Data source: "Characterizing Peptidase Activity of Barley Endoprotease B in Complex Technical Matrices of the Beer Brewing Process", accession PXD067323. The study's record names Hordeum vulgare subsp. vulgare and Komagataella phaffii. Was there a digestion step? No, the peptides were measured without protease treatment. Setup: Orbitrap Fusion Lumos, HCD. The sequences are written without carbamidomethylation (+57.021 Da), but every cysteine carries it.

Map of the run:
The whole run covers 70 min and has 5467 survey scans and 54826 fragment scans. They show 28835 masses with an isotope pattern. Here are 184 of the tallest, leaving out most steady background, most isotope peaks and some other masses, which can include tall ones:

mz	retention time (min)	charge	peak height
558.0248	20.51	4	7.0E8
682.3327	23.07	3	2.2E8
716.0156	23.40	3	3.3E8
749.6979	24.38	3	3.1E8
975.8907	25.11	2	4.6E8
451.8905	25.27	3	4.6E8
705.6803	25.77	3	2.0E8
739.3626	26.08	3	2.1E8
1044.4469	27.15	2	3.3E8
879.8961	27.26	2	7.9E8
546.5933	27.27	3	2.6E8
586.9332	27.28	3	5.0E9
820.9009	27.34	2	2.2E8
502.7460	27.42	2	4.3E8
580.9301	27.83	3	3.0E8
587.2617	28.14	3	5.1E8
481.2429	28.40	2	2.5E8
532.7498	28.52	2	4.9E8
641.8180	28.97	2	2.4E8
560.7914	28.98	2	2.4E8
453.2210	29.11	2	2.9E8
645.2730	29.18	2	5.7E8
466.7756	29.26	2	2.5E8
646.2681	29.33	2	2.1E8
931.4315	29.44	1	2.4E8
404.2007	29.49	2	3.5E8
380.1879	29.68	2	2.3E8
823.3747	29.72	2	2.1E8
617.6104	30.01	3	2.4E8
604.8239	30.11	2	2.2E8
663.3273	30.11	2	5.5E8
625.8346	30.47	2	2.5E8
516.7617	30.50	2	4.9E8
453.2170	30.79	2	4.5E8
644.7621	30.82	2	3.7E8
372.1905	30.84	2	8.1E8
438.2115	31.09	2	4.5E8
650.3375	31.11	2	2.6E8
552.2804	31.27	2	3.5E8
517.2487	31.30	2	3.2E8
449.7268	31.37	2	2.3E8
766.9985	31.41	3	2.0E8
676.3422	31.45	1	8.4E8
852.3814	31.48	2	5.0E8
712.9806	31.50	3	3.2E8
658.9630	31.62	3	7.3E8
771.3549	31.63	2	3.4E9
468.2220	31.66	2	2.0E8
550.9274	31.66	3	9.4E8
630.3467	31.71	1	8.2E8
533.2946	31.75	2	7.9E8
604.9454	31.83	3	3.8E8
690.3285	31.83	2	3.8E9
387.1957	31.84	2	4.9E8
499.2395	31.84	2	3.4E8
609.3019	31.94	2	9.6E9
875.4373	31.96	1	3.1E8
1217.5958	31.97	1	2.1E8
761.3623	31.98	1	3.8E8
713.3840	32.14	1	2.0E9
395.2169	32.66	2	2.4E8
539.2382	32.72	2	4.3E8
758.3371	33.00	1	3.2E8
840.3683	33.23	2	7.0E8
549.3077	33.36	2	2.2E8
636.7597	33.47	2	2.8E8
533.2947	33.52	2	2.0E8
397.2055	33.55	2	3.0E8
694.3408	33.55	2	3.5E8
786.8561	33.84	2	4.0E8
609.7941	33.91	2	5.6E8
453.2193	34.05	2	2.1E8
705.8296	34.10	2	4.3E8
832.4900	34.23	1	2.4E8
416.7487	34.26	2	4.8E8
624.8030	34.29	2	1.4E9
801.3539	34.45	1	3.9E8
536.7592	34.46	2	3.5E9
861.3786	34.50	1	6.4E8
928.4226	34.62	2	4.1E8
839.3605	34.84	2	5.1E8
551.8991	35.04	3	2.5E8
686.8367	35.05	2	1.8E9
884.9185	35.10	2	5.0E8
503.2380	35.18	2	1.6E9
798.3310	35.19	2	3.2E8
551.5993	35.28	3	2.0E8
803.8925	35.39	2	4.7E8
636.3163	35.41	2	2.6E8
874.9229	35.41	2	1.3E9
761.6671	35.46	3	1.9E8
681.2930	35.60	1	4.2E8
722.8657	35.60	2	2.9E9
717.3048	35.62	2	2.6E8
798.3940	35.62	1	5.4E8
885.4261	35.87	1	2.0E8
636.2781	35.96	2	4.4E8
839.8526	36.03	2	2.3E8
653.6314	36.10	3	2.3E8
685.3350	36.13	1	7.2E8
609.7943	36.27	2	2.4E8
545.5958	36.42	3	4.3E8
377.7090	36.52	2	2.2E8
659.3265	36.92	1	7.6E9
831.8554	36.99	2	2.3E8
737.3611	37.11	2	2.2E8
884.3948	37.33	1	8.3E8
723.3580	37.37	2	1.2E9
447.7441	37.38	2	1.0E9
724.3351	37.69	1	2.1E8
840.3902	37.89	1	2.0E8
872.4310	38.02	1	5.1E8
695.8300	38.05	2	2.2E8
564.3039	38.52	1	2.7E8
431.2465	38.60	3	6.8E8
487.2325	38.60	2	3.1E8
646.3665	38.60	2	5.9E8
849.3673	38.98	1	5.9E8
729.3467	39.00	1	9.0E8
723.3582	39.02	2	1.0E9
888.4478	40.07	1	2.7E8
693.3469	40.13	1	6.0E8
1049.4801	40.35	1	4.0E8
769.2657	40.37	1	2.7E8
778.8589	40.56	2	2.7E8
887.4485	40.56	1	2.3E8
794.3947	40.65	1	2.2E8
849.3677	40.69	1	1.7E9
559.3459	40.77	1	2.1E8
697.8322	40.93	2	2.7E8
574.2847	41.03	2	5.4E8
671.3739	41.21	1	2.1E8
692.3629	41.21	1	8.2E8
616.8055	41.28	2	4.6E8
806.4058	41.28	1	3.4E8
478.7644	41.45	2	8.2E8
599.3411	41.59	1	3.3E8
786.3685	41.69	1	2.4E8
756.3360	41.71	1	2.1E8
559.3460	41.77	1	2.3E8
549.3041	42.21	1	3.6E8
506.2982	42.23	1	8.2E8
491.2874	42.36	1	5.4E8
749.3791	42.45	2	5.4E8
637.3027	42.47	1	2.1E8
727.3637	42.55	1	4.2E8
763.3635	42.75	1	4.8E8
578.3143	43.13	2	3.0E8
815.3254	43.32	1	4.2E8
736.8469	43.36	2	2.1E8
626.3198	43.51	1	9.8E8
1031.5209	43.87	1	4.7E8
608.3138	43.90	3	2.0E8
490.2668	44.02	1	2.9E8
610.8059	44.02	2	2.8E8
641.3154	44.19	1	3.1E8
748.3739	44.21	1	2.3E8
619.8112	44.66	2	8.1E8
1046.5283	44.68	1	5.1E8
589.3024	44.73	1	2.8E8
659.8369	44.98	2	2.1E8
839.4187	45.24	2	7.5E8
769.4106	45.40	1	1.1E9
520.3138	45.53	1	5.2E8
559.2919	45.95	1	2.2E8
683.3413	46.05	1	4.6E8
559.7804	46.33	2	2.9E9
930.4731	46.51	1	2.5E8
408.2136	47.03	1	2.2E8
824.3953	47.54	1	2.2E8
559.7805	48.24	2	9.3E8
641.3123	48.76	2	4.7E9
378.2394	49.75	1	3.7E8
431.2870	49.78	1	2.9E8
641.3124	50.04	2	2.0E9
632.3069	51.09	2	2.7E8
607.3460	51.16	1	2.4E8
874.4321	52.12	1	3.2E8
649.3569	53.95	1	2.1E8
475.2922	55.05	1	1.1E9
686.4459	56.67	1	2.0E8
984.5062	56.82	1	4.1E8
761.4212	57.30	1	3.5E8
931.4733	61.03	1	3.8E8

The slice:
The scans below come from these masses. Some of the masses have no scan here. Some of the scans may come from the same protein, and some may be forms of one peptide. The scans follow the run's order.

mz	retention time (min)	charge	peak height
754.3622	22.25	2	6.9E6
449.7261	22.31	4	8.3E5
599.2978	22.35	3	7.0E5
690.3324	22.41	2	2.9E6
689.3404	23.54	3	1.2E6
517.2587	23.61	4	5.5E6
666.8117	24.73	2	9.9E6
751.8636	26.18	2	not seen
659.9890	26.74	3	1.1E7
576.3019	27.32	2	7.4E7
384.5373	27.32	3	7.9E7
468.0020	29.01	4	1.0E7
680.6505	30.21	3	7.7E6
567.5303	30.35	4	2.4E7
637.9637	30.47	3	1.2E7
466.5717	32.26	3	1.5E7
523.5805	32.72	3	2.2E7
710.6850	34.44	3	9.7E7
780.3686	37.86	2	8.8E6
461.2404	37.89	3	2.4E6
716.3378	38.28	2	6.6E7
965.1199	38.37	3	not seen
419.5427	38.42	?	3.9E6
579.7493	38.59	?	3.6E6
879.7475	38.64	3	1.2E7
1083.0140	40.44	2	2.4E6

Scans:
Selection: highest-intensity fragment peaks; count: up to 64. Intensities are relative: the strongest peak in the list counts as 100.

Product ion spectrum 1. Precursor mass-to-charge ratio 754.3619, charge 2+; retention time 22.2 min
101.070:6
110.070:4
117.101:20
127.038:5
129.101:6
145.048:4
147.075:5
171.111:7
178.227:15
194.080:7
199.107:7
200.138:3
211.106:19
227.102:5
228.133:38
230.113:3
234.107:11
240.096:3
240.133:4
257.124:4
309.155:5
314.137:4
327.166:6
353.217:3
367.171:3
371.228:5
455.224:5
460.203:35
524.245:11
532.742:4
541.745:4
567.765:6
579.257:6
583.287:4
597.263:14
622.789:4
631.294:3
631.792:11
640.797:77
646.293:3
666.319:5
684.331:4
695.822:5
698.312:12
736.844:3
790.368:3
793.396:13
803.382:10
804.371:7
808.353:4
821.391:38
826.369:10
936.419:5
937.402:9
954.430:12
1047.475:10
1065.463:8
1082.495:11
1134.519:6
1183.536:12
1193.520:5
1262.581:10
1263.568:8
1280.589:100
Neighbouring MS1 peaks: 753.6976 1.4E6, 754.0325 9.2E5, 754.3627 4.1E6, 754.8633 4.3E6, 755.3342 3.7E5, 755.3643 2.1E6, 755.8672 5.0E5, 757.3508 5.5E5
Possible sequences:
  VQPTQQQTHPESQ - very strong, 99%
Protein: Bifunctional inhibitor/plant lipid transfer protein/seed storage helical domain-containing protein (LOC123396758, A0A8I6WNF0, Hordeum vulgare)
Labelled peaks:
imm Q: 101.070
imm H: 110.070
y(1): 147.075
internal PT-CO: 171.111
internal PT: 199.107
a(2): 200.138
b(2)-NH3: 211.106
internal PE: 227.102
b(2): 228.133
internal TQ: 230.113
y(2): 234.107
internal QQ: 257.124
internal QPT-H2O: 309.155
internal PES: 314.137
internal QPT: 327.166
internal QTH: 367.171
internal QPTQ: 455.224
y(4): 460.203
y(9)-H2O(2+): 532.742
y(9)(2+): 541.745
y(5)-H2O: 579.257
internal PTQQQ: 583.287
y(5): 597.263
y(11)-H2O(2+): 631.792
y(11)(2+): 640.797
internal PTQQQT: 684.331
y(12)-H2O(2+): 695.822
y(6): 698.312
y(7)-H2O: 808.353
y(7): 826.369
y(8)-H2O: 936.419
y(8)-NH3: 937.402
y(8): 954.430
y(9)-NH3: 1065.463
y(9): 1082.495
y(10): 1183.536
y(11)-H2O: 1262.581
y(11)-NH3: 1263.568
y(11): 1280.589

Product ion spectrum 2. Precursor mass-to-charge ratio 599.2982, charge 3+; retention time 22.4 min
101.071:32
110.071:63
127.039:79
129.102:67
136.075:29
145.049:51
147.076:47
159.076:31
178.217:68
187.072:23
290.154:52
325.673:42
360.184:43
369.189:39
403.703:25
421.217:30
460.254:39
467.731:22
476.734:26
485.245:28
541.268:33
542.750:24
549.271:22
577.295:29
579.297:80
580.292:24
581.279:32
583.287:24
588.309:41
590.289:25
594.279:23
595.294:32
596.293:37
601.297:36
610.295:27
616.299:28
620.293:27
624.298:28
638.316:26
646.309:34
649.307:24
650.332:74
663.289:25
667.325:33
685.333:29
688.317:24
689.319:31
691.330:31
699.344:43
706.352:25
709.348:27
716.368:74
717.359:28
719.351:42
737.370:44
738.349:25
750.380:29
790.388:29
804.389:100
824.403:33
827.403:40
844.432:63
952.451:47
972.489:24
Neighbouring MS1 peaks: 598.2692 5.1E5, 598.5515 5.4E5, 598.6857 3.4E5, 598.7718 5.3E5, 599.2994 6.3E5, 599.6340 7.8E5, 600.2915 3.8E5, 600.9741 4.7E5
Possible sequences:
  RHVADASSQQQQRDLG - very strong, 99%
Protein: Seed maturation protein (LOC123410380, A0A8I6YNS5, Hordeum vulgare)
Labelled peaks:
imm Q: 101.071
imm H: 110.071
internal AS: 159.076
internal AD: 187.072
b(5)(2+): 290.154
b(6)(2+): 325.673
b(7)-H2O(2+): 360.184
b(7)(2+): 369.189
b(8)-H2O(2+): 403.703
y(4): 460.254
b(9)-H2O(2+): 467.731
b(9)(2+): 476.734
b(5): 579.297
y(5): 588.309
b(6): 650.332
y(6)-NH3: 699.344
y(6): 716.368
b(7)-H2O: 719.351
b(7): 737.370
b(13)-NH3(2+): 738.349
b(14)(2+): 804.389
b(8): 824.403
y(7)-NH3: 827.403
y(7): 844.432
b(9): 952.451
y(8): 972.489

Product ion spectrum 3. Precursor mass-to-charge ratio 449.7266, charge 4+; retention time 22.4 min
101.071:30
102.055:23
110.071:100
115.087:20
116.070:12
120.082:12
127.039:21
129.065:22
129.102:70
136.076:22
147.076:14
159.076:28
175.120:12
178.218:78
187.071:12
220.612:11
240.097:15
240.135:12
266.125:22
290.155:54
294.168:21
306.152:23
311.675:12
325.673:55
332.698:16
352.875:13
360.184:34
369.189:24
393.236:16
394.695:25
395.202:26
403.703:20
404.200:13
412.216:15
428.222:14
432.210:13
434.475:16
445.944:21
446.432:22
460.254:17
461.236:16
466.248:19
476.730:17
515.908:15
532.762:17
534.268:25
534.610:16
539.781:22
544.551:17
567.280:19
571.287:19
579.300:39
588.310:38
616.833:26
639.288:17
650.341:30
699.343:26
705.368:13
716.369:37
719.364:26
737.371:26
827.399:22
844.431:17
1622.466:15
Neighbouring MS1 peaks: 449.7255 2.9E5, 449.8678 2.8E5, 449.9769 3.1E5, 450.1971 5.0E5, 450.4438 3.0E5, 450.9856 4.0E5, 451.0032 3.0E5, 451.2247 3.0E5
Same neutral mass as scan 2, in a different charge state and at about the same time. Recurring here: scan 2's b(6)(2+), b(7), b(7)(2+), b(9)(2+), y(4), y(5), y(6) and y(7).
Possible sequences:
  RHVADASSQQQQRDLG - very strong, 99%
Protein: Seed maturation protein (LOC123410380, A0A8I6YNS5, Hordeum vulgare)
Labelled peaks:
imm Q: 101.071
imm H: 110.071
internal AS: 159.076
internal AD: 187.071
b(5)(2+): 290.155
b(2): 294.168
b(6)(2+): 325.673
b(7)-H2O(2+): 360.184
b(7)(2+): 369.189
b(3): 393.236
b(8)-H2O(2+): 403.703
y(4): 460.254
b(9)(2+): 476.730
y(5)-NH3: 571.287
b(5): 579.300
y(5): 588.310
b(6): 650.341
y(6)-NH3: 699.343
y(6): 716.369
b(7)-H2O: 719.364
b(7): 737.371
y(7)-NH3: 827.399
y(7): 844.431

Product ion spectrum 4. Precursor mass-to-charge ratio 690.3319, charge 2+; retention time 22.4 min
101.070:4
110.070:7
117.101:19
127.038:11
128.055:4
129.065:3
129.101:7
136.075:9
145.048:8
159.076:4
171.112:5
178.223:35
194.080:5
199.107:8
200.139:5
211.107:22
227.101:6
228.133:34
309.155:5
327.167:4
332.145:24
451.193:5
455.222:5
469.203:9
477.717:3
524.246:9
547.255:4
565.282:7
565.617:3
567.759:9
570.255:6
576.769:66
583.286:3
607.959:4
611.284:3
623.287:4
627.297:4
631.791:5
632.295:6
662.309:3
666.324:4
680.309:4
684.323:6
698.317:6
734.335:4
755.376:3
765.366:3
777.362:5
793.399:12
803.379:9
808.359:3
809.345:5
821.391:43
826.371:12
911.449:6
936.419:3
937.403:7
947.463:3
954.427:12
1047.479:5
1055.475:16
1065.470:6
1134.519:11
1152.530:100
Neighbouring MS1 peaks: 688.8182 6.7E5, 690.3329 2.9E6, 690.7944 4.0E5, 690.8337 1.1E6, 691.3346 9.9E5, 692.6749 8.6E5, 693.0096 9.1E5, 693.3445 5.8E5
Relative to scan 1, this peptide measures about 128.06 Da lighter. Recurring here: scan 1's b(2). Shifted by that mass: that scan's y(4) to 332.145 (y(3) here), y(5) to 469.203 (y(4) here), y(6) to 570.255 (y(5) here), y(7) to 698.317 (y(6) here), y(8) to 826.371 (y(7) here).
Possible sequences:
  VQPTQQQTHPES - very strong, 99%
Protein: Bifunctional inhibitor/plant lipid transfer protein/seed storage helical domain-containing protein (LOC123396758, A0A8I6WNF0, Hordeum vulgare)
Labelled peaks:
imm Q: 101.070
imm H: 110.070
internal PT-CO: 171.112
internal PT: 199.107
a(2): 200.139
b(2)-NH3: 211.107
internal PE: 227.101
b(2): 228.133
internal QPT-H2O: 309.155
internal QPT: 327.167
y(3): 332.145
y(4)-H2O: 451.193
internal QPTQ: 455.222
y(4): 469.203
y(8)(2+): 477.717
y(10)-H2O(2+): 567.759
y(5): 570.255
y(10)(2+): 576.769
internal PTQQQ: 583.286
y(11)-H2O(2+): 631.791
y(11)-H2O(2+) M+1: 632.295
y(6)-H2O: 680.309
y(6): 698.317
y(7)-H2O: 808.359
y(7)-NH3: 809.345
y(7): 826.371
b(8): 911.449
y(8)-H2O: 936.419
y(8)-NH3: 937.403
y(8): 954.427
y(9): 1055.475
y(10)-H2O: 1134.519
y(10): 1152.530

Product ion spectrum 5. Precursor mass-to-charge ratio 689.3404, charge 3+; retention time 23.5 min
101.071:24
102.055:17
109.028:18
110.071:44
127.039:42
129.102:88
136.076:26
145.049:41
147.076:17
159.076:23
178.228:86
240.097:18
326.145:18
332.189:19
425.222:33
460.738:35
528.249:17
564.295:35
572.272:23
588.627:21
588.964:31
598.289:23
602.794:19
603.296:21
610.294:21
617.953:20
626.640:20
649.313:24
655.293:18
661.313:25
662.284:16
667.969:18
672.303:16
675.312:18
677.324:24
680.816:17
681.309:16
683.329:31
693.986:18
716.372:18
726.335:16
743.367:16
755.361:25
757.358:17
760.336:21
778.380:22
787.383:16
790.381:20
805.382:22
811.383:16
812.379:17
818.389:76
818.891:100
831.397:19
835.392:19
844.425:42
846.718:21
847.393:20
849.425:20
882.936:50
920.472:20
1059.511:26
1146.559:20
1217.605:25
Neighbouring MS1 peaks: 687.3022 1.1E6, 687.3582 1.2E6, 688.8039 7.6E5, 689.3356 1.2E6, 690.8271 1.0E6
Against scan 3, this peptide measures about 270.12 Da heavier. Shared peaks include that scan's y(6) and y(7). Moved by the same mass, divided by the ion's charge: scan 3's b(2) to 564.295 (b(5) here), b(5) to 849.425 (b(8) here), b(5)(2+) to 425.222 (b(8)(2+) here), b(6) to 920.472 (b(9) here), b(6)(2+) to 460.738 (b(9)(2+) here).
Possible sequences:
  AQARHVADASSQQQQRDLG - strong, 90%
Protein: Seed maturation protein (LOC123410380, A0A8I6YNS5, Hordeum vulgare)
Labelled peaks:
imm Q: 101.071
imm H: 110.071
b(6)(2+): 332.189
b(8)(2+): 425.222
b(9)(2+): 460.738
b(5): 564.295
b(12)-H2O(2+): 602.794
b(12)-NH3(2+): 603.296
p-H2O(3+): 683.329
y(6): 716.372
y(15)-H2O(2+): 811.383
y(7): 844.425
b(8): 849.425
b(9): 920.472
y(9): 1059.511
y(10): 1146.559
y(11): 1217.605

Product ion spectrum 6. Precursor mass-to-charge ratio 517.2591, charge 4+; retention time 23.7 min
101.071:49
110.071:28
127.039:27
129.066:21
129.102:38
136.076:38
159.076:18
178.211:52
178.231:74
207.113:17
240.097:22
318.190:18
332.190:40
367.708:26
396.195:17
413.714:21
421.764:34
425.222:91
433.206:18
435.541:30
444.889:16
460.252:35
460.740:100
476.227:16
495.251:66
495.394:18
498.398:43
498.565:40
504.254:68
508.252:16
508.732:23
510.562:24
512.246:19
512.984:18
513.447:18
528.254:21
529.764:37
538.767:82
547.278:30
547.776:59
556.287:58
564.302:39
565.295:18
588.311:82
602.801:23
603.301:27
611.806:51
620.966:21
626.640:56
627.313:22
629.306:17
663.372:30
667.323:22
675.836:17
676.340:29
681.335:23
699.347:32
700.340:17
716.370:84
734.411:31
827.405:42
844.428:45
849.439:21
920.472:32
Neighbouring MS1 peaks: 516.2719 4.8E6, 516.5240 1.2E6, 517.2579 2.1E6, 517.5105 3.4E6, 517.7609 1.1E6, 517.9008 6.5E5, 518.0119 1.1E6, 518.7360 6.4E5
Same neutral mass as scan 5, in a different charge state and at about the same time. The peaks in common include scan 5's b(5), b(6)(2+), b(8), b(8)(2+), b(9), b(9)(2+), y(6) and y(7).
Possible sequences:
  AQARHVADASSQQQQRDLG - very strong, 99%
Protein: Seed maturation protein (LOC123410380, A0A8I6YNS5, Hordeum vulgare)
Labelled peaks:
imm Q: 101.071
imm H: 110.071
internal AS: 159.076
b(6)(2+): 332.190
b(7)(2+): 367.708
y(7)-H2O(2+): 413.714
b(8)(2+): 425.222
y(4): 460.252
b(9)(2+): 460.740
b(10)-H2O(2+): 495.251
b(10)(2+): 504.254
internal QQRD: 528.254
b(11)-H2O(2+): 538.767
b(5)-NH3: 547.278
b(11)(2+): 547.776
b(5): 564.302
y(5): 588.311
b(12)-H2O(2+): 602.801
b(12)-H2O(2+) M+1: 603.301
b(12)(2+): 611.806
b(17)(3+): 626.640
b(6): 663.372
b(13)-NH3(2+): 667.323
b(13)(2+): 675.836
y(6)-NH3: 699.347
y(6): 716.370
b(7): 734.411
y(7)-NH3: 827.405
y(7): 844.428
b(8): 849.439
b(9): 920.472

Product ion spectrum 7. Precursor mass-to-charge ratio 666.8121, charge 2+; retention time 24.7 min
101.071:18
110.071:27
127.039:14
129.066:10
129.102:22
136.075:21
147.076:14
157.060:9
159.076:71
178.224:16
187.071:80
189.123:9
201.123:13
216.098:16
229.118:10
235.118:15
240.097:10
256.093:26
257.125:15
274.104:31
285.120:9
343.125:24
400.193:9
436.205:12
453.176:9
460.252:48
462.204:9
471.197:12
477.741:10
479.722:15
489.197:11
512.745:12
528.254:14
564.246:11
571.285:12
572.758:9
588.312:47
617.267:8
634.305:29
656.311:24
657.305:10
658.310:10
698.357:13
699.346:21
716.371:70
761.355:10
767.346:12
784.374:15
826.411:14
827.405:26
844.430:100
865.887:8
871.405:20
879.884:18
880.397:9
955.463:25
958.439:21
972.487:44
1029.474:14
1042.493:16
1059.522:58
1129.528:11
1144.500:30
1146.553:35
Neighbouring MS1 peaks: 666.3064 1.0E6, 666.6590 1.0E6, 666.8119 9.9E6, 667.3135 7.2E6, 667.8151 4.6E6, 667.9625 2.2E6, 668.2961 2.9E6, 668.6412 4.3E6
Compared with scan 2, the neutral mass is about 463.26 Da lighter. Recurring here: that scan's y(4), y(5), y(6), y(7) and y(8). Moved by the same mass, divided by the ion's charge: scan 2's b(6) to 187.071 (b(2) here), b(7) to 274.104 (b(3) here), b(9) to 489.197 (b(5) here), b(14)(2+) to 572.758 (b(10)(2+) here).
Possible sequences:
  DASSQQQQRDLG - very strong, 99%
Protein: Seed maturation protein (LOC123410380, A0A8I6YNS5, Hordeum vulgare)
Labelled peaks:
imm Q: 101.071
a(2): 159.076
b(2): 187.071
y(2): 189.123
internal DL-CO: 201.123
internal SQ: 216.098
internal DL: 229.118
b(3)-H2O: 256.093
internal QQ: 257.125
b(3): 274.104
b(4)-H2O: 343.125
internal QRD: 400.193
y(4): 460.252
y(8)-H2O(2+): 477.741
b(5): 489.197
internal QQRD: 528.254
b(10)-NH3(2+): 564.246
y(5)-NH3: 571.285
b(10)(2+): 572.758
y(5): 588.312
y(6)-H2O: 698.357
y(6)-NH3: 699.346
y(6): 716.371
y(7)-H2O: 826.411
y(7)-NH3: 827.405
y(7): 844.430
y(8)-NH3: 955.463
y(8): 972.487
b(9): 1029.474
y(9)-NH3: 1042.493
y(9): 1059.522
y(10)-NH3: 1129.528
b(10): 1144.500
y(10): 1146.553

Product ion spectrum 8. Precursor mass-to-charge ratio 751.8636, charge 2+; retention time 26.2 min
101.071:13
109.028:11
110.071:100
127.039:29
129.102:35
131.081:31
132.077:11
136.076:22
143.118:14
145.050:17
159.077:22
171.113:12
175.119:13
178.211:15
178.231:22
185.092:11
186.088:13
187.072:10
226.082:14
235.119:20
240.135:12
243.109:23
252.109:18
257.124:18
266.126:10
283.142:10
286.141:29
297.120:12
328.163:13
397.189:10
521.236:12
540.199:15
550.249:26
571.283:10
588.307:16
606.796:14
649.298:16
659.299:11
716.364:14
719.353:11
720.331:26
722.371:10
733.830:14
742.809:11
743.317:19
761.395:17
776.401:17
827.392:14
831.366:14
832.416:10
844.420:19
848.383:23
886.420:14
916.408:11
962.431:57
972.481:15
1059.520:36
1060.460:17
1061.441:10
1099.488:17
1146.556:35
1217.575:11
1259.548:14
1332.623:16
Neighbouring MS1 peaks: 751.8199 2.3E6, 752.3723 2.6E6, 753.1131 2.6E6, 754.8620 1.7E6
Relative to scan 7, this peptide measures about 170.10 Da heavier. Recurring here: scan 7's y(5), y(6), y(7), y(8), y(9) and y(10). Shifted by that mass: that scan's b(5) to 659.299 (b(7) here).
Possible sequences:
  VADASSQQQQRDLG - very strong, 99%
Protein: Seed maturation protein (LOC123410380, A0A8I6YNS5, Hordeum vulgare)
Labelled peaks:
imm Q: 101.071
a(2): 143.118
b(2): 171.113
b(3): 286.141
y(5)-NH3: 571.283
y(5): 588.307
b(12)-NH3(2+): 649.298
b(7): 659.299
y(6): 716.364
y(7)-NH3: 827.392
y(7): 844.420
y(8): 972.481
y(9): 1059.520
y(10): 1146.556
y(11): 1217.575
y(12): 1332.623

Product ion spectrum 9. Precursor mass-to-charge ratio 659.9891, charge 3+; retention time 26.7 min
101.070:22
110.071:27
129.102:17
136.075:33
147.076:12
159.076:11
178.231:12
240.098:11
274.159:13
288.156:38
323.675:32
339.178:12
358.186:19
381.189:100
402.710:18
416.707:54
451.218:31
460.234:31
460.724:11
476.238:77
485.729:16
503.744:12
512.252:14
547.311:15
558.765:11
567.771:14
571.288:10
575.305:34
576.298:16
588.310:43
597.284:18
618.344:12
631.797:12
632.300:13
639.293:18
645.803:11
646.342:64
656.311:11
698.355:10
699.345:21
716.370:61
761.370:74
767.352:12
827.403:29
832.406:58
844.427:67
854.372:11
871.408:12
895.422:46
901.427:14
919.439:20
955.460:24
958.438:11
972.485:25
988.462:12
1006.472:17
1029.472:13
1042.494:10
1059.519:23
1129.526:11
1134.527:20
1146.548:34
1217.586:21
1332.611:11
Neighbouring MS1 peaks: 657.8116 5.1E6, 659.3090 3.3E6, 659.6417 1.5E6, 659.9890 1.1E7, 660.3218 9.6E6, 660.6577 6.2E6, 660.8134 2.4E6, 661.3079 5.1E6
Relative to scan 5, this peptide measures about 88.05 Da lighter. Recurring here: scan 5's y(6), y(7), y(9), y(10) and y(11). Moved by the same mass, divided by the ion's charge: scan 5's b(5) to 476.238 (b(4) here), b(6)(2+) to 288.156 (b(5)(2+) here), b(8) to 761.370 (b(7) here), b(8)(2+) to 381.189 (b(7)(2+) here), b(9) to 832.406 (b(8) here).
Possible sequences:
  [-17.0265]-QARHVADASSQQQQRDLG - very strong, 99%
Protein: Seed maturation protein (LOC123410380, A0A8I6YNS5, Hordeum vulgare)
Labelled peaks:
imm Q: 101.070
imm H: 110.071
internal AS: 159.076
b(5)(2+): 288.156
b(6)(2+): 323.675
b(3): 339.178
b(7)(2+): 381.189
b(8)(2+): 416.707
b(9)-H2O(2+): 451.218
b(4): 476.238
b(10)(2+): 503.744
a(5): 547.311
b(11)-H2O(2+): 558.765
b(11)(2+): 567.771
y(5)-NH3: 571.288
b(5): 575.305
y(5): 588.310
a(6): 618.344
b(12)(2+): 631.797
b(12)(2+) M+1: 632.300
b(6): 646.342
y(6)-H2O: 698.355
y(6)-NH3: 699.345
y(6): 716.370
b(7): 761.370
y(7)-NH3: 827.403
b(8): 832.406
y(7): 844.427
b(16)(2+): 895.422
b(9)-H2O: 901.427
b(9): 919.439
y(8)-NH3: 955.460
y(8): 972.485
b(10)-H2O: 988.462
b(10): 1006.472
y(9)-NH3: 1042.494
y(9): 1059.519
y(10)-NH3: 1129.526
b(11): 1134.527
y(10): 1146.548
y(11): 1217.586
y(12): 1332.611

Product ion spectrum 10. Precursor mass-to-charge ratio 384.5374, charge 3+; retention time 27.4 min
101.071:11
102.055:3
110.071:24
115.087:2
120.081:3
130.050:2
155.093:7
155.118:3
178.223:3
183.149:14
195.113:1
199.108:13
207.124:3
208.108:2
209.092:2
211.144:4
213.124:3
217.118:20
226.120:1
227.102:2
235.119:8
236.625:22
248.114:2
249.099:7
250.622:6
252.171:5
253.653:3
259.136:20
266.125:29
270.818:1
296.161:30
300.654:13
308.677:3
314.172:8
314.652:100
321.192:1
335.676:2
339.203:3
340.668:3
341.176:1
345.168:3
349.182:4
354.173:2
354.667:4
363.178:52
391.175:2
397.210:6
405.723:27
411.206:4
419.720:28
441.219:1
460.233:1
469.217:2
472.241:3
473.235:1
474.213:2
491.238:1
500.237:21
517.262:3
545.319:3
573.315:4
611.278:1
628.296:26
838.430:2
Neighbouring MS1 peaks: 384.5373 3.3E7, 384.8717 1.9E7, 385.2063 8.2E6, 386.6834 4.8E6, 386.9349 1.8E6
Possible sequences:
  HQPHQPLPPT - very strong, 99%
Protein: Beta-casein (CSN2, P02666, Bos taurus), a common contaminant
Labelled peaks:
imm Q: 101.071
y(1)-H2O: 102.055
imm H: 110.071
internal PL-CO: 183.149
internal PP: 195.113
y(2)-H2O: 199.108
internal PH-CO: 207.124
internal PL: 211.144
y(2): 217.118
internal QP: 226.120
internal PH: 235.119
b(2)-H2O: 248.114
b(2)-NH3: 249.099
b(4)(2+): 250.622
b(2): 266.125
y(3)-H2O: 296.161
y(3): 314.172
b(5)(2+): 314.652
internal QPL: 339.203
b(3)-H2O: 345.168
b(6)-H2O(2+): 354.173
b(6)-NH3(2+): 354.667
b(3): 363.178
b(7)-NH3(2+): 411.206
b(7)(2+): 419.720
internal PHQP: 460.233
a(4): 472.241
internal QPHQ: 491.238
b(4): 500.237
internal PHQPL: 573.315
b(5): 628.296
b(7): 838.430

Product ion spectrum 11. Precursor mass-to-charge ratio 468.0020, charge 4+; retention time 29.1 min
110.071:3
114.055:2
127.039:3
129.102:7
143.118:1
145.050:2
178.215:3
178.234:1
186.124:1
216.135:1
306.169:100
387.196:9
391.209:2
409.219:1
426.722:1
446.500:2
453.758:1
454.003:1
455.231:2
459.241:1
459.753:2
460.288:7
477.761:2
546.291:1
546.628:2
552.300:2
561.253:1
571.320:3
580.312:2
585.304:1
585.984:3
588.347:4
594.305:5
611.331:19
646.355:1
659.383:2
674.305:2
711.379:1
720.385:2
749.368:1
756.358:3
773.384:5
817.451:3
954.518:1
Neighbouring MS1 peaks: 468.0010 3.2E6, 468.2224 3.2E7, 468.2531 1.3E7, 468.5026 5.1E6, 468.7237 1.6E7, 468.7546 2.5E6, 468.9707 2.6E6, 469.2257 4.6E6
Possible sequences:
  [+42.0106]-ATSKEDIKHGTAQARLT - very strong, 99%
Protein: Seed maturation protein (LOC123410380, A0A8I6YNS5, Hordeum vulgare)
Labelled peaks:
imm H: 110.071
b(1): 114.055
y(3)-H2O(2+): 186.124
y(4): 460.288
y(9)(2+): 477.761
b(15)(3+): 546.291
b(15)(3+) M+1: 546.628
y(15)(3+): 552.300
y(5)-NH3: 571.320
y(16)(3+): 585.984
y(5): 588.347
y(6): 659.383
b(6): 674.305
y(13)-H2O(2+): 711.379
y(13)(2+): 720.385
y(8): 817.451
y(9): 954.518

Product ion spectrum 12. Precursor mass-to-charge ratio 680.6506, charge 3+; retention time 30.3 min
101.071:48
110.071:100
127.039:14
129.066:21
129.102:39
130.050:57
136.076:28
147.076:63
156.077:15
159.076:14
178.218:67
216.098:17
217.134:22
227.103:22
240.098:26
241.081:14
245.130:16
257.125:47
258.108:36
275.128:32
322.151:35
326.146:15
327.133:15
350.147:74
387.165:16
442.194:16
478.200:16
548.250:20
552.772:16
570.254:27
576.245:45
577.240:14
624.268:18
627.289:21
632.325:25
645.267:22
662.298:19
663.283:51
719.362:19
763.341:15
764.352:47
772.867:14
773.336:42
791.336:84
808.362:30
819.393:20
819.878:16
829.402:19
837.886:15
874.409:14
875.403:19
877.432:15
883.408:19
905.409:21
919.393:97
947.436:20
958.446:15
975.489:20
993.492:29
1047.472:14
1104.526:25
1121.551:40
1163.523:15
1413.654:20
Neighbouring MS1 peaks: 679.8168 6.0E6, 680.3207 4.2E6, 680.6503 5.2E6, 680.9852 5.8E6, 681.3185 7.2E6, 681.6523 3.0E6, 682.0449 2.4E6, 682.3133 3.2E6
Possible sequences:
  [-17.0265]-QTHPESQQPFIHHSQQQ - very strong, 99%
Protein: Bifunctional inhibitor/plant lipid transfer protein/seed storage helical domain-containing protein (LOC123396758, A0A8I6WNF0, Hordeum vulgare)
Labelled peaks:
imm Q: 101.071
imm H: 110.071
y(1)-H2O: 129.066
y(1)-NH3: 130.050
y(1): 147.076
internal SQ: 216.098
internal PF-CO: 217.134
internal PE: 227.103
internal PF: 245.130
y(2)-H2O: 257.125
y(2)-NH3: 258.108
internal HH: 275.128
a(3): 322.151
b(3): 350.147
b(7)-H2O(2+): 387.165
internal PESQ: 442.194
a(5): 548.250
y(9)-NH3(2+): 552.772
internal PESQQ: 570.254
b(5): 576.245
y(5): 627.289
b(6)-H2O: 645.267
b(6): 663.283
internal PFIHHS: 719.362
a(7): 763.341
y(6): 764.352
b(7)-H2O: 773.336
b(7): 791.336
b(15)-H2O(2+): 874.409
y(7): 877.432
b(15)(2+): 883.408
b(8): 919.393
b(16)(2+): 947.436
y(9)-NH3: 1104.526
y(9): 1121.551
b(10): 1163.523
b(12): 1413.654

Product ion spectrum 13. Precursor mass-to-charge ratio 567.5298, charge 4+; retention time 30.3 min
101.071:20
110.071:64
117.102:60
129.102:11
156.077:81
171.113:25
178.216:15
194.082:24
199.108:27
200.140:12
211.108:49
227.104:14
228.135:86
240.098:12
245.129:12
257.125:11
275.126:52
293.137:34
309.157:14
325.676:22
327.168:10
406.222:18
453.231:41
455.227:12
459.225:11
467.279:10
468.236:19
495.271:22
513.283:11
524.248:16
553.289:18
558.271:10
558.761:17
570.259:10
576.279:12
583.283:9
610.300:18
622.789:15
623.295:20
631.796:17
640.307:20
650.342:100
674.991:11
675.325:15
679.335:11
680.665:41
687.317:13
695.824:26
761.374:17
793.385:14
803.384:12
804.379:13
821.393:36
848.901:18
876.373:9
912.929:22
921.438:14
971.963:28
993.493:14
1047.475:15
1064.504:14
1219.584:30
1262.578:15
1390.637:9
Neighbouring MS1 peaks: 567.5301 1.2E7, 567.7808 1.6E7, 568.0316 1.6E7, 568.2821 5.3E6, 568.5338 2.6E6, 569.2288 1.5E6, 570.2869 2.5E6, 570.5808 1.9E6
Relative to scan 1, the neutral mass is about 759.38 Da heavier. The peaks in common include that scan's b(2). Moved by the same mass, divided by the ion's charge: that scan's y(2) to 993.493 (y(8) here), y(4) to 1219.584 (y(10) here), y(9)(2+) to 921.438 (y(15)(2+) here).
Possible sequences:
  VQPTQQQTHPESQQPFIHH - very strong, 99%
Protein: Bifunctional inhibitor/plant lipid transfer protein/seed storage helical domain-containing protein (LOC123396758, A0A8I6WNF0, Hordeum vulgare)
Labelled peaks:
imm Q: 101.071
imm H: 110.071
y(1): 156.077
internal PT-CO: 171.113
internal PT: 199.108
a(2): 200.140
b(2)-NH3: 211.108
internal PE: 227.104
b(2): 228.135
internal PF: 245.129
internal QQ: 257.125
y(2)-H2O: 275.126
y(2): 293.137
internal QPT-H2O: 309.157
y(5)(2+): 325.676
internal QPT: 327.168
y(3): 406.222
internal QPTQ: 455.227
internal PFIH: 495.271
y(4): 553.289
internal PTQQQ: 583.283
y(10)(2+): 610.300
y(5): 650.342
y(17)(3+): 680.665
y(6)-NH3: 761.374
y(13)(2+): 793.385
b(15)-H2O(2+): 848.901
y(15)-NH3(2+): 912.929
y(15)(2+): 921.438
y(16)(2+): 971.963
y(8): 993.493
y(10): 1219.584

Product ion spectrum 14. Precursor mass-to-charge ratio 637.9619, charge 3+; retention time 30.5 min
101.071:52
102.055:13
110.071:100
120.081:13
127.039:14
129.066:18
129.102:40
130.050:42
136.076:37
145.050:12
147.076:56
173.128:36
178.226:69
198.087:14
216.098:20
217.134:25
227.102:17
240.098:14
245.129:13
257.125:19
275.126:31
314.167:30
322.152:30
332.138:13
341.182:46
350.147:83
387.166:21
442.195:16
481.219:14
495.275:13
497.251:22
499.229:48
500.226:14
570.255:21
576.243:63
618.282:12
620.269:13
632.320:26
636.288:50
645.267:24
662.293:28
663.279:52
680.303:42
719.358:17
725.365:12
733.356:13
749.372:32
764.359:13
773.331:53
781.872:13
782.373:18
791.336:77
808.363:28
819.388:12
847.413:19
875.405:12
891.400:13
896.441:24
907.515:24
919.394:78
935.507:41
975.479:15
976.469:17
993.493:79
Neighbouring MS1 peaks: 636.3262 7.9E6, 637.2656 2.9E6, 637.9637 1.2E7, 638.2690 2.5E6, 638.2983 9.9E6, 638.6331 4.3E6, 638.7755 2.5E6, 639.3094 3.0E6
Against scan 12, this peptide measures about 128.07 Da lighter. Shared peaks include scan 12's b(3), b(5), b(6), b(7), b(8) and y(1). Moved by the same mass: scan 12's y(5) to 499.229 (y(4) here), y(6) to 636.288 (y(5) here), y(7) to 749.372 (y(6) here), y(9) to 993.493 (y(8) here).
Possible sequences:
  [-17.0265]-QTHPESQQPFIHHSQQ - very strong, 99%
Protein: Bifunctional inhibitor/plant lipid transfer protein/seed storage helical domain-containing protein (LOC123396758, A0A8I6WNF0, Hordeum vulgare)
Labelled peaks:
imm Q: 101.071
imm E: 102.055
imm H: 110.071
imm F: 120.081
y(1)-H2O: 129.066
y(1)-NH3: 130.050
y(1): 147.076
internal SQ-H2O: 198.087
internal SQ: 216.098
internal PF-CO: 217.134
internal PE: 227.102
internal PF: 245.129
y(2)-H2O: 257.125
internal HH: 275.126
a(3): 322.152
b(6)(2+): 332.138
b(3): 350.147
b(7)-H2O(2+): 387.166
internal PESQ: 442.195
y(4)-H2O: 481.219
internal PFIH: 495.275
y(8)(2+): 497.251
y(4): 499.229
internal PESQQ: 570.255
b(5): 576.243
y(5)-H2O: 618.282
y(5): 636.288
b(6)-H2O: 645.267
b(6): 663.279
y(6): 749.372
b(7)-H2O: 773.331
y(13)(2+): 781.872
y(13)(2+) M+1: 782.373
b(7): 791.336
a(8): 891.400
y(7): 896.441
b(8): 919.394
y(8)-H2O: 975.479
y(8)-NH3: 976.469
y(8): 993.493

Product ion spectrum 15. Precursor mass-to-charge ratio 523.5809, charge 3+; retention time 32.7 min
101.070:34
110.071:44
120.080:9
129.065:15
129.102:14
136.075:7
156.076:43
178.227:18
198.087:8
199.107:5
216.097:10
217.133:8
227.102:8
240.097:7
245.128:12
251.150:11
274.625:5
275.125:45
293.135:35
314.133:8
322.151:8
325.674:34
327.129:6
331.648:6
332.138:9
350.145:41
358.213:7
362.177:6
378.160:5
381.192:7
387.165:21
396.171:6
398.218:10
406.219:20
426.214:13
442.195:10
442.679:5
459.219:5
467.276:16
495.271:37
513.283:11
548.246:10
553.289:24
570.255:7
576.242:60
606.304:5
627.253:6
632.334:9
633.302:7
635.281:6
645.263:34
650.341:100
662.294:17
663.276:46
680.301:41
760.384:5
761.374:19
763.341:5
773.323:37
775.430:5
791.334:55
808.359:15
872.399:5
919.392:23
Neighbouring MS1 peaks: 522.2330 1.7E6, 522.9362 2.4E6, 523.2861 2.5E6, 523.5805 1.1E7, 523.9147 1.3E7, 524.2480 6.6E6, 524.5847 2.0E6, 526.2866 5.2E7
Compared with scan 14, this peptide measures about 343.14 Da lighter. The peaks in common include that scan's b(3), b(5), b(6), b(6)(2+), b(7) and b(8). Shifted by that mass, divided by the ion's charge: scan 14's y(6) to 406.219 (y(3) here), y(7) to 553.289 (y(4) here), y(8) to 650.341 (y(5) here), y(8)(2+) to 325.674 (y(5)(2+) here).
Possible sequences:
  [-17.0265]-QTHPESQQPFIHH - very strong, 99%
Protein: Bifunctional inhibitor/plant lipid transfer protein/seed storage helical domain-containing protein (LOC123396758, A0A8I6WNF0, Hordeum vulgare)
Labelled peaks:
imm Q: 101.070
imm H: 110.071
imm F: 120.080
y(1): 156.076
internal SQ-H2O: 198.087
internal PE-CO: 199.107
internal SQ: 216.097
internal PF-CO: 217.133
internal PE: 227.102
internal PF: 245.128
internal IH: 251.150
y(2)-H2O: 275.125
y(2): 293.135
internal PES: 314.133
a(3): 322.151
y(5)(2+): 325.674
b(6)(2+): 332.138
b(3): 350.145
internal PFI: 358.213
y(6)-NH3(2+): 381.192
b(7)-H2O(2+): 387.165
b(7)(2+): 396.171
internal FIH: 398.218
y(3): 406.219
internal PESQ: 442.195
internal PFIH: 495.271
a(5): 548.246
y(4): 553.289
internal PESQQ: 570.255
b(5): 576.242
a(6): 635.281
b(6)-H2O: 645.263
y(5): 650.341
b(6): 663.276
y(6)-NH3: 761.374
a(7): 763.341
b(7)-H2O: 773.323
b(7): 791.334
b(8): 919.392

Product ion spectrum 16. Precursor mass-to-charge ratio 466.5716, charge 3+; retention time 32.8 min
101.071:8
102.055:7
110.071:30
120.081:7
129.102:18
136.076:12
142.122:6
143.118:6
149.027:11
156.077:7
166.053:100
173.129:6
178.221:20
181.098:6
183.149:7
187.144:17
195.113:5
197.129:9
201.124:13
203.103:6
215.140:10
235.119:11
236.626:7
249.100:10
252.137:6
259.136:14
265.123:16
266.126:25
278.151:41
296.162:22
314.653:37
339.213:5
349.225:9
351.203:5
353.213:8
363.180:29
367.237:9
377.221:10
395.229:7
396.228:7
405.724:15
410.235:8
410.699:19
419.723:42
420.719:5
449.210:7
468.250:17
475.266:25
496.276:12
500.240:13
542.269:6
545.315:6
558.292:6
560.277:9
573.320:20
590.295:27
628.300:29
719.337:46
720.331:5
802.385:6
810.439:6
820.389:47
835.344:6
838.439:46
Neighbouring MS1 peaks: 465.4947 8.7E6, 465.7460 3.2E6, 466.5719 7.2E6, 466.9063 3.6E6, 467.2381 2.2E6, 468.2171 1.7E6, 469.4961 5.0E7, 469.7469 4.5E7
Compared with scan 10, the neutral mass is about 246.10 Da heavier. Shared peaks include scan 10's b(2), b(3), b(4), b(5), b(5)(2+), b(7) and b(7)(2+). Moved by the same mass: that scan's y(3) to 560.277 (y(5) here).
Possible sequences:
  HQPHQPLPPTVM[+15.9949] - very strong, 99%
Protein: Beta-casein (CSN2, P02666, Bos taurus), a common contaminant
Labelled peaks:
imm Q: 101.071
y(1)-CH4SO: 102.055
imm H: 110.071
y(1): 166.053
internal PP: 195.113
y(2)-CH4SO: 201.124
internal PH: 235.119
b(2)-NH3: 249.100
y(2): 265.123
b(2): 266.126
internal PPT-H2O: 278.151
internal PPT: 296.162
b(5)(2+): 314.653
b(3): 363.180
internal PPTV: 395.229
b(7)(2+): 419.723
b(8)(2+): 468.250
y(5)-CH4SO: 496.276
b(4): 500.240
y(5)-H2O: 542.269
b(10)-H2O(2+): 558.292
y(5): 560.277
internal PHQPL: 573.320
b(5): 628.300
a(7): 810.439
b(7): 838.439

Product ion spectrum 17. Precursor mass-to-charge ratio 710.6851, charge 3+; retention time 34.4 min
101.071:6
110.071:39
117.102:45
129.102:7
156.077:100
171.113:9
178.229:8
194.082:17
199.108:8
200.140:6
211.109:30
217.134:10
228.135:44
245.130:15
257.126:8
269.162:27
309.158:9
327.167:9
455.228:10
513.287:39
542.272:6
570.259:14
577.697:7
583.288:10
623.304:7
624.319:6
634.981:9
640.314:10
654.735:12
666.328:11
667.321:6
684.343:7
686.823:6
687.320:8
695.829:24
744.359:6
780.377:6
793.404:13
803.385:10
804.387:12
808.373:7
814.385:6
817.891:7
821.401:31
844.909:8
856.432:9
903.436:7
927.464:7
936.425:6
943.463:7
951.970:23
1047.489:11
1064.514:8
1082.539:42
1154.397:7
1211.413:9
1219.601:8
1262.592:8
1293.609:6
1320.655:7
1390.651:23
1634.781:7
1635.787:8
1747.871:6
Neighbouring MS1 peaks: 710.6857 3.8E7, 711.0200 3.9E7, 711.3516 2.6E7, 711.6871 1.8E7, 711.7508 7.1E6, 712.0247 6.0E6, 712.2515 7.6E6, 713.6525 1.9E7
Relative to scan 13, the neutral mass is about 137.06 Da lighter. The peaks in common include that scan's b(2) and y(1). Moved by the same mass, divided by the ion's charge: scan 13's y(3) to 269.162 (y(2) here), y(5) to 513.287 (y(4) here), y(8) to 856.432 (y(7) here), y(10) to 1082.539 (y(9) here), y(16)(2+) to 903.436 (y(15)(2+) here).
Possible sequences:
  VQPTQQQTHPESQQPFIH - very strong, 99%
Protein: Bifunctional inhibitor/plant lipid transfer protein/seed storage helical domain-containing protein (LOC123396758, A0A8I6WNF0, Hordeum vulgare)
Labelled peaks:
imm Q: 101.071
imm H: 110.071
y(1): 156.077
internal PT-CO: 171.113
internal PT: 199.108
a(2): 200.140
b(2)-NH3: 211.109
internal PF-CO: 217.134
b(2): 228.135
internal PF: 245.130
internal QQ: 257.126
y(2): 269.162
internal QPT-H2O: 309.158
internal QPT: 327.167
internal QPTQ: 455.228
y(4): 513.287
internal PESQQ: 570.259
internal PTQQQ: 583.288
y(5)-NH3: 624.319
y(16)(3+): 634.981
y(13)-NH3(2+): 780.377
b(7)-NH3: 793.404
y(7): 856.432
y(15)(2+): 903.436
y(16)-NH3(2+): 943.463
y(16)(2+): 951.970
y(9)-H2O: 1064.514
y(9): 1082.539
y(10): 1219.601
y(11): 1320.655

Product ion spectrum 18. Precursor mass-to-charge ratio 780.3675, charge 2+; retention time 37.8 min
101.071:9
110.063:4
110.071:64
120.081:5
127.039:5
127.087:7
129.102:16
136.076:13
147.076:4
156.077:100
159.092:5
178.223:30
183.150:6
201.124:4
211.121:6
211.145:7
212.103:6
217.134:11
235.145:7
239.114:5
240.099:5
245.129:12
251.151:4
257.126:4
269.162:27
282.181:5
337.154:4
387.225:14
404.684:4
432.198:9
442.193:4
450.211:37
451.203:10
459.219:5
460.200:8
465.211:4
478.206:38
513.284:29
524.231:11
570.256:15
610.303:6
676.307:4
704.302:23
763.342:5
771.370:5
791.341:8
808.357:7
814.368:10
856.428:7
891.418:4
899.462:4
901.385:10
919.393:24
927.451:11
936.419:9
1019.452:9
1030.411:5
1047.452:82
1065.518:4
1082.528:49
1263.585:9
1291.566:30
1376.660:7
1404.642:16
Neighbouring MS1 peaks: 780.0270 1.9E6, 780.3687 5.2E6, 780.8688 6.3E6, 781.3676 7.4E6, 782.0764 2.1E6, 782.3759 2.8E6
Compared with scan 17, the neutral mass is about 570.31 Da lighter. Recurring here: scan 17's y(1), y(2), y(4), y(7) and y(9).
Possible sequences:
  [-17.0265]-QQTHPESQQPFIH - very strong, 99%
Protein: Bifunctional inhibitor/plant lipid transfer protein/seed storage helical domain-containing protein (LOC123396758, A0A8I6WNF0, Hordeum vulgare)
Labelled peaks:
imm Q: 101.071
imm H: 110.071
imm F: 120.081
y(1): 156.077
internal TH-CO: 211.121
a(2): 212.103
internal PF-CO: 217.134
internal TH: 239.114
b(2): 240.099
internal PF: 245.129
y(2)-H2O: 251.151
internal QQ: 257.126
y(2): 269.162
internal PESQ: 442.193
a(4): 450.211
b(8)(2+): 460.200
internal THPE: 465.211
b(4): 478.206
y(4): 513.284
b(9)(2+): 524.231
internal PESQQ: 570.256
y(10)(2+): 610.303
a(6): 676.307
b(6): 704.302
a(7): 763.342
p-H2O(2+): 771.370
b(7): 791.341
y(7): 856.428
b(8)-H2O: 901.385
b(8): 919.393
a(9): 1019.452
b(9): 1047.452
y(9): 1082.528
a(11): 1263.585
b(11): 1291.566

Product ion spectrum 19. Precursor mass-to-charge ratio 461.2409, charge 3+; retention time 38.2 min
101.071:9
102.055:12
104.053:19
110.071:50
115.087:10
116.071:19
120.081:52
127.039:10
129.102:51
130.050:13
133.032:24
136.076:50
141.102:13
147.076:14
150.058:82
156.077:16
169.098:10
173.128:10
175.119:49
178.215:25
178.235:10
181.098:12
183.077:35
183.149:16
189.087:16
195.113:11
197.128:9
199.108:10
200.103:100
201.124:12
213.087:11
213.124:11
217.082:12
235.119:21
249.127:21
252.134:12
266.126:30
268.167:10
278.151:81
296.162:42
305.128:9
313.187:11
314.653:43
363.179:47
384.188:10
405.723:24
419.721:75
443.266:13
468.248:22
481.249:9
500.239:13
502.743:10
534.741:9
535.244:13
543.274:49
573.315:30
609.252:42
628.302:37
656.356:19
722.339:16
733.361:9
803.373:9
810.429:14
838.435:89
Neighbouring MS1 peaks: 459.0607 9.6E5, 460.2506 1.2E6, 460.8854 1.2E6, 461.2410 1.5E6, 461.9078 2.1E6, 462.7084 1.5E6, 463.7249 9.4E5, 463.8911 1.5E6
Relative to scan 16, this peptide measures about 15.99 Da lighter. The peaks in common include that scan's b(2), b(3), b(4), b(5), b(5)(2+), b(7), b(7)(2+) and b(8)(2+). Moved by the same mass: that scan's y(1) to 150.058, y(2) to 249.127.
Possible sequences:
  HQPHQPLPPTVM - very strong, 99%
Protein: Beta-casein (CSN2, P02666, Bos taurus), a common contaminant
Labelled peaks:
imm Q: 101.071
imm M: 104.053
imm H: 110.071
y(1): 150.058
y(2): 249.127
b(2): 266.126
internal PPT-H2O: 278.151
internal PPT: 296.162
b(5)(2+): 314.653
b(3): 363.179
b(7)(2+): 419.721
b(8)(2+): 468.248
b(4): 500.239
internal PHQPL: 573.315
b(5): 628.302
b(7): 838.435

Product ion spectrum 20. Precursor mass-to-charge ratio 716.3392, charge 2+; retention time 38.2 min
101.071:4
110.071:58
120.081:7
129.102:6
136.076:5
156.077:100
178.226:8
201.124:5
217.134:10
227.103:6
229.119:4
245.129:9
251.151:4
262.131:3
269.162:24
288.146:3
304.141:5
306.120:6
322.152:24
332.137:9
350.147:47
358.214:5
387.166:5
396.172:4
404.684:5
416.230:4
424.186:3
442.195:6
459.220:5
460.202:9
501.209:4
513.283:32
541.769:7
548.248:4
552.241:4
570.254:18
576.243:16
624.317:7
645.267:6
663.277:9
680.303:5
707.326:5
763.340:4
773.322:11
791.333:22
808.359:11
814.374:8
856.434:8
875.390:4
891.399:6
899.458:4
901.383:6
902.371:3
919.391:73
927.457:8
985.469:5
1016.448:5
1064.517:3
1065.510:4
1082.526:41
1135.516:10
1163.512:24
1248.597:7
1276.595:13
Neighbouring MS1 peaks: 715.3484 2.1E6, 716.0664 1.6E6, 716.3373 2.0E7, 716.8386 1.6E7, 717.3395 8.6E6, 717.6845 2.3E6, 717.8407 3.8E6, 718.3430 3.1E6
Relative to scan 18, the neutral mass is about 128.06 Da lighter. Recurring here: that scan's y(1), y(2), y(4), y(7) and y(9). Shifted by that mass, divided by the ion's charge: scan 18's b(4) to 350.147 (b(3) here), b(6) to 576.243 (b(5) here), b(7) to 663.277 (b(6) here), b(8) to 791.333 (b(7) here), b(8)(2+) to 396.172 (b(7)(2+) here).
Possible sequences:
  [-17.0265]-QTHPESQQPFIH - very strong, 99%
Protein: Bifunctional inhibitor/plant lipid transfer protein/seed storage helical domain-containing protein (LOC123396758, A0A8I6WNF0, Hordeum vulgare)
Labelled peaks:
imm Q: 101.071
imm H: 110.071
imm F: 120.081
y(1): 156.077
internal PF-CO: 217.134
internal PE: 227.103
internal PF: 245.129
y(2)-H2O: 251.151
y(2): 269.162
a(3): 322.152
b(6)(2+): 332.137
b(3): 350.147
internal PFI: 358.214
b(7)-H2O(2+): 387.166
b(7)(2+): 396.172
y(3): 416.230
internal PESQ: 442.195
b(8)(2+): 460.202
y(4): 513.283
y(9)(2+): 541.769
a(5): 548.248
internal PESQQ: 570.254
b(5): 576.243
y(5)-NH3: 624.317
b(6)-H2O: 645.267
b(6): 663.277
p-H2O(2+): 707.326
a(7): 763.340
b(7)-H2O: 773.322
b(7): 791.333
y(7): 856.434
a(8): 891.399
b(8)-H2O: 901.383
b(8)-NH3: 902.371
b(8): 919.391
y(8): 985.469
b(9): 1016.448
y(9)-H2O: 1064.517
y(9)-NH3: 1065.510
y(9): 1082.526
a(10): 1135.516
b(10): 1163.512
a(11): 1248.597
b(11): 1276.595

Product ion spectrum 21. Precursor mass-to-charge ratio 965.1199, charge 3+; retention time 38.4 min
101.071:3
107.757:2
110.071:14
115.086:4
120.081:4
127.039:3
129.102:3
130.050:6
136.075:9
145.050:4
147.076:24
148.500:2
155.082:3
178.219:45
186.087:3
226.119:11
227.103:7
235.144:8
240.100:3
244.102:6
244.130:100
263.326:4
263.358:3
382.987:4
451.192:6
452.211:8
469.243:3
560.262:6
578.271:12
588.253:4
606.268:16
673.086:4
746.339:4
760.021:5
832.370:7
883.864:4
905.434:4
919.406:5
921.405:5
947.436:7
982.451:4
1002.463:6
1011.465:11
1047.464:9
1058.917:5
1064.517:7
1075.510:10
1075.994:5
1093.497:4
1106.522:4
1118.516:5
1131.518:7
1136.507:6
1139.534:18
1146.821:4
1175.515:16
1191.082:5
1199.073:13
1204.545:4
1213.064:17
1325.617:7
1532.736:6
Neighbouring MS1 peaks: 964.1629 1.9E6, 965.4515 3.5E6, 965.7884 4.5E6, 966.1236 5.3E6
Possible sequences:
  [-17.0265]-QQQTHPESQQPFIHHSQQQFPQPQ - very strong, 99%
Protein: Bifunctional inhibitor/plant lipid transfer protein/seed storage helical domain-containing protein (LOC123396758, A0A8I6WNF0, Hordeum vulgare)
Labelled peaks:
imm Q: 101.071
imm H: 110.071
imm F: 120.081
y(1)-NH3: 130.050
y(1): 147.076
y(2)-H2O: 226.119
y(2)-NH3: 227.103
b(2): 240.100
y(2): 244.130
b(4)-H2O: 451.192
y(4)-NH3: 452.211
y(4): 469.243
a(5): 578.271
b(10)(2+): 588.253
b(5): 606.268
b(7): 832.370
b(8): 919.406
b(16)(2+): 947.436
b(17)-H2O(2+): 1002.463
b(17)(2+): 1011.465
b(9): 1047.464
b(18)(2+): 1075.510
b(19)(2+): 1139.534
b(10): 1175.515
b(20)-NH3(2+): 1204.545
b(20)(2+): 1213.064
b(22)(2+): 1325.617
b(13): 1532.736

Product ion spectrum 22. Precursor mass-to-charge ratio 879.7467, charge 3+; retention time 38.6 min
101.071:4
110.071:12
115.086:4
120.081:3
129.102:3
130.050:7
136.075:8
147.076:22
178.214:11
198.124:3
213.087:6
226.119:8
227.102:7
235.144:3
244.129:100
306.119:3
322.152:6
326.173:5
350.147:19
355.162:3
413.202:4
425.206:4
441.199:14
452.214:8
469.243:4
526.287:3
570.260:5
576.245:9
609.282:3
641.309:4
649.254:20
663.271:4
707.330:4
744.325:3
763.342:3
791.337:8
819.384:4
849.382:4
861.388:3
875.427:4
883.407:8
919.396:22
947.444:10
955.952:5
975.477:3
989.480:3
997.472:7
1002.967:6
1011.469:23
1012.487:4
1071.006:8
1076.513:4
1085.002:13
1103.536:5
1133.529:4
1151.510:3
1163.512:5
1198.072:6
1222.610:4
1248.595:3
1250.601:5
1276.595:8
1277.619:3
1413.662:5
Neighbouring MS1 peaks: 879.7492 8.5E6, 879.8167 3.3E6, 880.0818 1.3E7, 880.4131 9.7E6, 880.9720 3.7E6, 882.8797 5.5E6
Against scan 21, this peptide measures about 256.12 Da lighter. The peaks in common include scan 21's y(1), y(2) and y(4). Shifted by that mass: scan 21's b(5) to 350.147 (b(3) here), b(7) to 576.245 (b(5) here), b(8) to 663.271 (b(6) here), b(9) to 791.337 (b(7) here), b(10) to 919.396 (b(8) here).
Possible sequences:
  [-17.0265]-QTHPESQQPFIHHSQQQFPQPQ - very strong, 99%
Protein: Bifunctional inhibitor/plant lipid transfer protein/seed storage helical domain-containing protein (LOC123396758, A0A8I6WNF0, Hordeum vulgare)
Labelled peaks:
imm Q: 101.071
imm H: 110.071
imm F: 120.081
y(1)-NH3: 130.050
y(1): 147.076
b(2): 213.087
y(2)-H2O: 226.119
y(2)-NH3: 227.102
y(2): 244.129
a(3): 322.152
b(3): 350.147
y(3)-NH3: 355.162
y(4)-NH3: 452.214
y(4): 469.243
b(5): 576.245
b(6): 663.271
b(12)(2+): 707.330
a(7): 763.342
b(7): 791.337
b(14)(2+): 819.384
b(15)(2+): 883.407
b(8): 919.396
b(16)(2+): 947.444
b(17)-NH3(2+): 1002.967
b(17)(2+): 1011.469
b(18)(2+): 1085.002
b(19)(2+): 1133.529
b(10): 1163.512
b(11): 1276.595
b(12): 1413.662

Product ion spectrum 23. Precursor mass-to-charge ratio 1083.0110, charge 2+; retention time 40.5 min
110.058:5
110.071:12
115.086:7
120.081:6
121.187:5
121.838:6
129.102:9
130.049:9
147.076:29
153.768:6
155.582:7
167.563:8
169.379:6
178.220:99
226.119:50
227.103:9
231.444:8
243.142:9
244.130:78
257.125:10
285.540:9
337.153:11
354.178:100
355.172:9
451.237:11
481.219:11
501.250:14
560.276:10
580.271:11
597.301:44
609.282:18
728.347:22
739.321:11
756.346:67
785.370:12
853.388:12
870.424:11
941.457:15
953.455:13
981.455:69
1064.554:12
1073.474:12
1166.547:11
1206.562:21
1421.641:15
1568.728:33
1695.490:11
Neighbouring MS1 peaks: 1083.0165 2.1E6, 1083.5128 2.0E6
Possible sequences:
  HSQQQFPQPQQSFPQQPQ - very strong, 99%
Protein: Bifunctional inhibitor/plant lipid transfer protein/seed storage helical domain-containing protein (LOC123396758, A0A8I6WNF0, Hordeum vulgare)
Labelled peaks:
imm H: 110.071
imm F: 120.081
y(1)-NH3: 130.049
y(1): 147.076
y(2)-H2O: 226.119
y(2)-NH3: 227.103
y(2): 244.130
internal QQ: 257.125
y(3)-H2O: 354.178
b(4): 481.219
internal QQFP: 501.250
y(5)-NH3: 580.271
y(5): 597.301
b(5): 609.282
a(6): 728.347
b(6)-NH3: 739.321
b(6): 756.346
b(7): 853.388
y(8)-H2O: 941.457
a(8): 953.455
b(8): 981.455
y(10)-H2O: 1166.547
b(10): 1206.562
b(12): 1421.641
b(13): 1568.728

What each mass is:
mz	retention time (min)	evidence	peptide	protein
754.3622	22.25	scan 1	VQPTQQQTHPESQ	Bifunctional inhibitor/plant lipid transfer protein/seed storage helical domain-containing protein (A0A8I6WNF0)
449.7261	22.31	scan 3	RHVADASSQQQQRDLG	Seed maturation protein (A0A8I6YNS5)
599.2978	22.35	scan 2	RHVADASSQQQQRDLG	Seed maturation protein (A0A8I6YNS5)
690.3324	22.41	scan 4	VQPTQQQTHPES	Bifunctional inhibitor/plant lipid transfer protein/seed storage helical domain-containing protein (A0A8I6WNF0)
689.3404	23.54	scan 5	AQARHVADASSQQQQRDLG	Seed maturation protein (A0A8I6YNS5)
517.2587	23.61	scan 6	AQARHVADASSQQQQRDLG	Seed maturation protein (A0A8I6YNS5)
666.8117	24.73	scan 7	DASSQQQQRDLG	Seed maturation protein (A0A8I6YNS5)
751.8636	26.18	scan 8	VADASSQQQQRDLG	Seed maturation protein (A0A8I6YNS5)
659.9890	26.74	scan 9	[-17.0265]-QARHVADASSQQQQRDLG	Seed maturation protein (A0A8I6YNS5)
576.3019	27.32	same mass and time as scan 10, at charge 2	HQPHQPLPPT	CSN2 of Bos taurus, a contaminant
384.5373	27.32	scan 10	HQPHQPLPPT	CSN2 of Bos taurus, a contaminant
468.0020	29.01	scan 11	[+42.0106]-ATSKEDIKHGTAQARLT	Seed maturation protein (A0A8I6YNS5)
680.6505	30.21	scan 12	[-17.0265]-QTHPESQQPFIHHSQQQ	Bifunctional inhibitor/plant lipid transfer protein/seed storage helical domain-containing protein (A0A8I6WNF0)
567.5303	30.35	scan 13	VQPTQQQTHPESQQPFIHH	Bifunctional inhibitor/plant lipid transfer protein/seed storage helical domain-containing protein (A0A8I6WNF0)
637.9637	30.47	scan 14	[-17.0265]-QTHPESQQPFIHHSQQ	Bifunctional inhibitor/plant lipid transfer protein/seed storage helical domain-containing protein (A0A8I6WNF0)
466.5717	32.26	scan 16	HQPHQPLPPTVM[+15.9949]	CSN2 of Bos taurus, a contaminant
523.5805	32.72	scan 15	[-17.0265]-QTHPESQQPFIHH	Bifunctional inhibitor/plant lipid transfer protein/seed storage helical domain-containing protein (A0A8I6WNF0)
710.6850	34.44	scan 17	VQPTQQQTHPESQQPFIH	Bifunctional inhibitor/plant lipid transfer protein/seed storage helical domain-containing protein (A0A8I6WNF0)
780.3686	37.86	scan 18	[-17.0265]-QQTHPESQQPFIH	Bifunctional inhibitor/plant lipid transfer protein/seed storage helical domain-containing protein (A0A8I6WNF0)
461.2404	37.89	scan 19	HQPHQPLPPTVM	CSN2 of Bos taurus, a contaminant
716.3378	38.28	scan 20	[-17.0265]-QTHPESQQPFIH	Bifunctional inhibitor/plant lipid transfer protein/seed storage helical domain-containing protein (A0A8I6WNF0)
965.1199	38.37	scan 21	[-17.0265]-QQQTHPESQQPFIHHSQQQFPQPQ	Bifunctional inhibitor/plant lipid transfer protein/seed storage helical domain-containing protein (A0A8I6WNF0)
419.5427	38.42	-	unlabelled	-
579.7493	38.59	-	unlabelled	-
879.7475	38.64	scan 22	[-17.0265]-QTHPESQQPFIHHSQQQFPQPQ	Bifunctional inhibitor/plant lipid transfer protein/seed storage helical domain-containing protein (A0A8I6WNF0)
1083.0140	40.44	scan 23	HSQQQFPQPQQSFPQQPQ	Bifunctional inhibitor/plant lipid transfer protein/seed storage helical domain-containing protein (A0A8I6WNF0)

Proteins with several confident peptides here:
- Scans 1, 4, 12, 13, 14, 15, 17, 18, 20, 21, 22 and 23: 12 peptides of Bifunctional inhibitor/plant lipid transfer protein/seed storage helical domain-containing protein (LOC123396758, A0A8I6WNF0, Hordeum vulgare). These scans cover residues 29-64 of its 343 residues.
- Scans 2, 3, 5, 6, 7, 8, 9 and 11: 6 peptides of Seed maturation protein (LOC123410380, A0A8I6YNS5, Hordeum vulgare). These scans cover residues 2-18 and 48-66 of its 97 residues.
- Scans 10, 16 and 19: 2 peptides of Beta-casein (CSN2, P02666, Bos taurus), a common contaminant. These scans cover residues 160-171 of its 224 residues.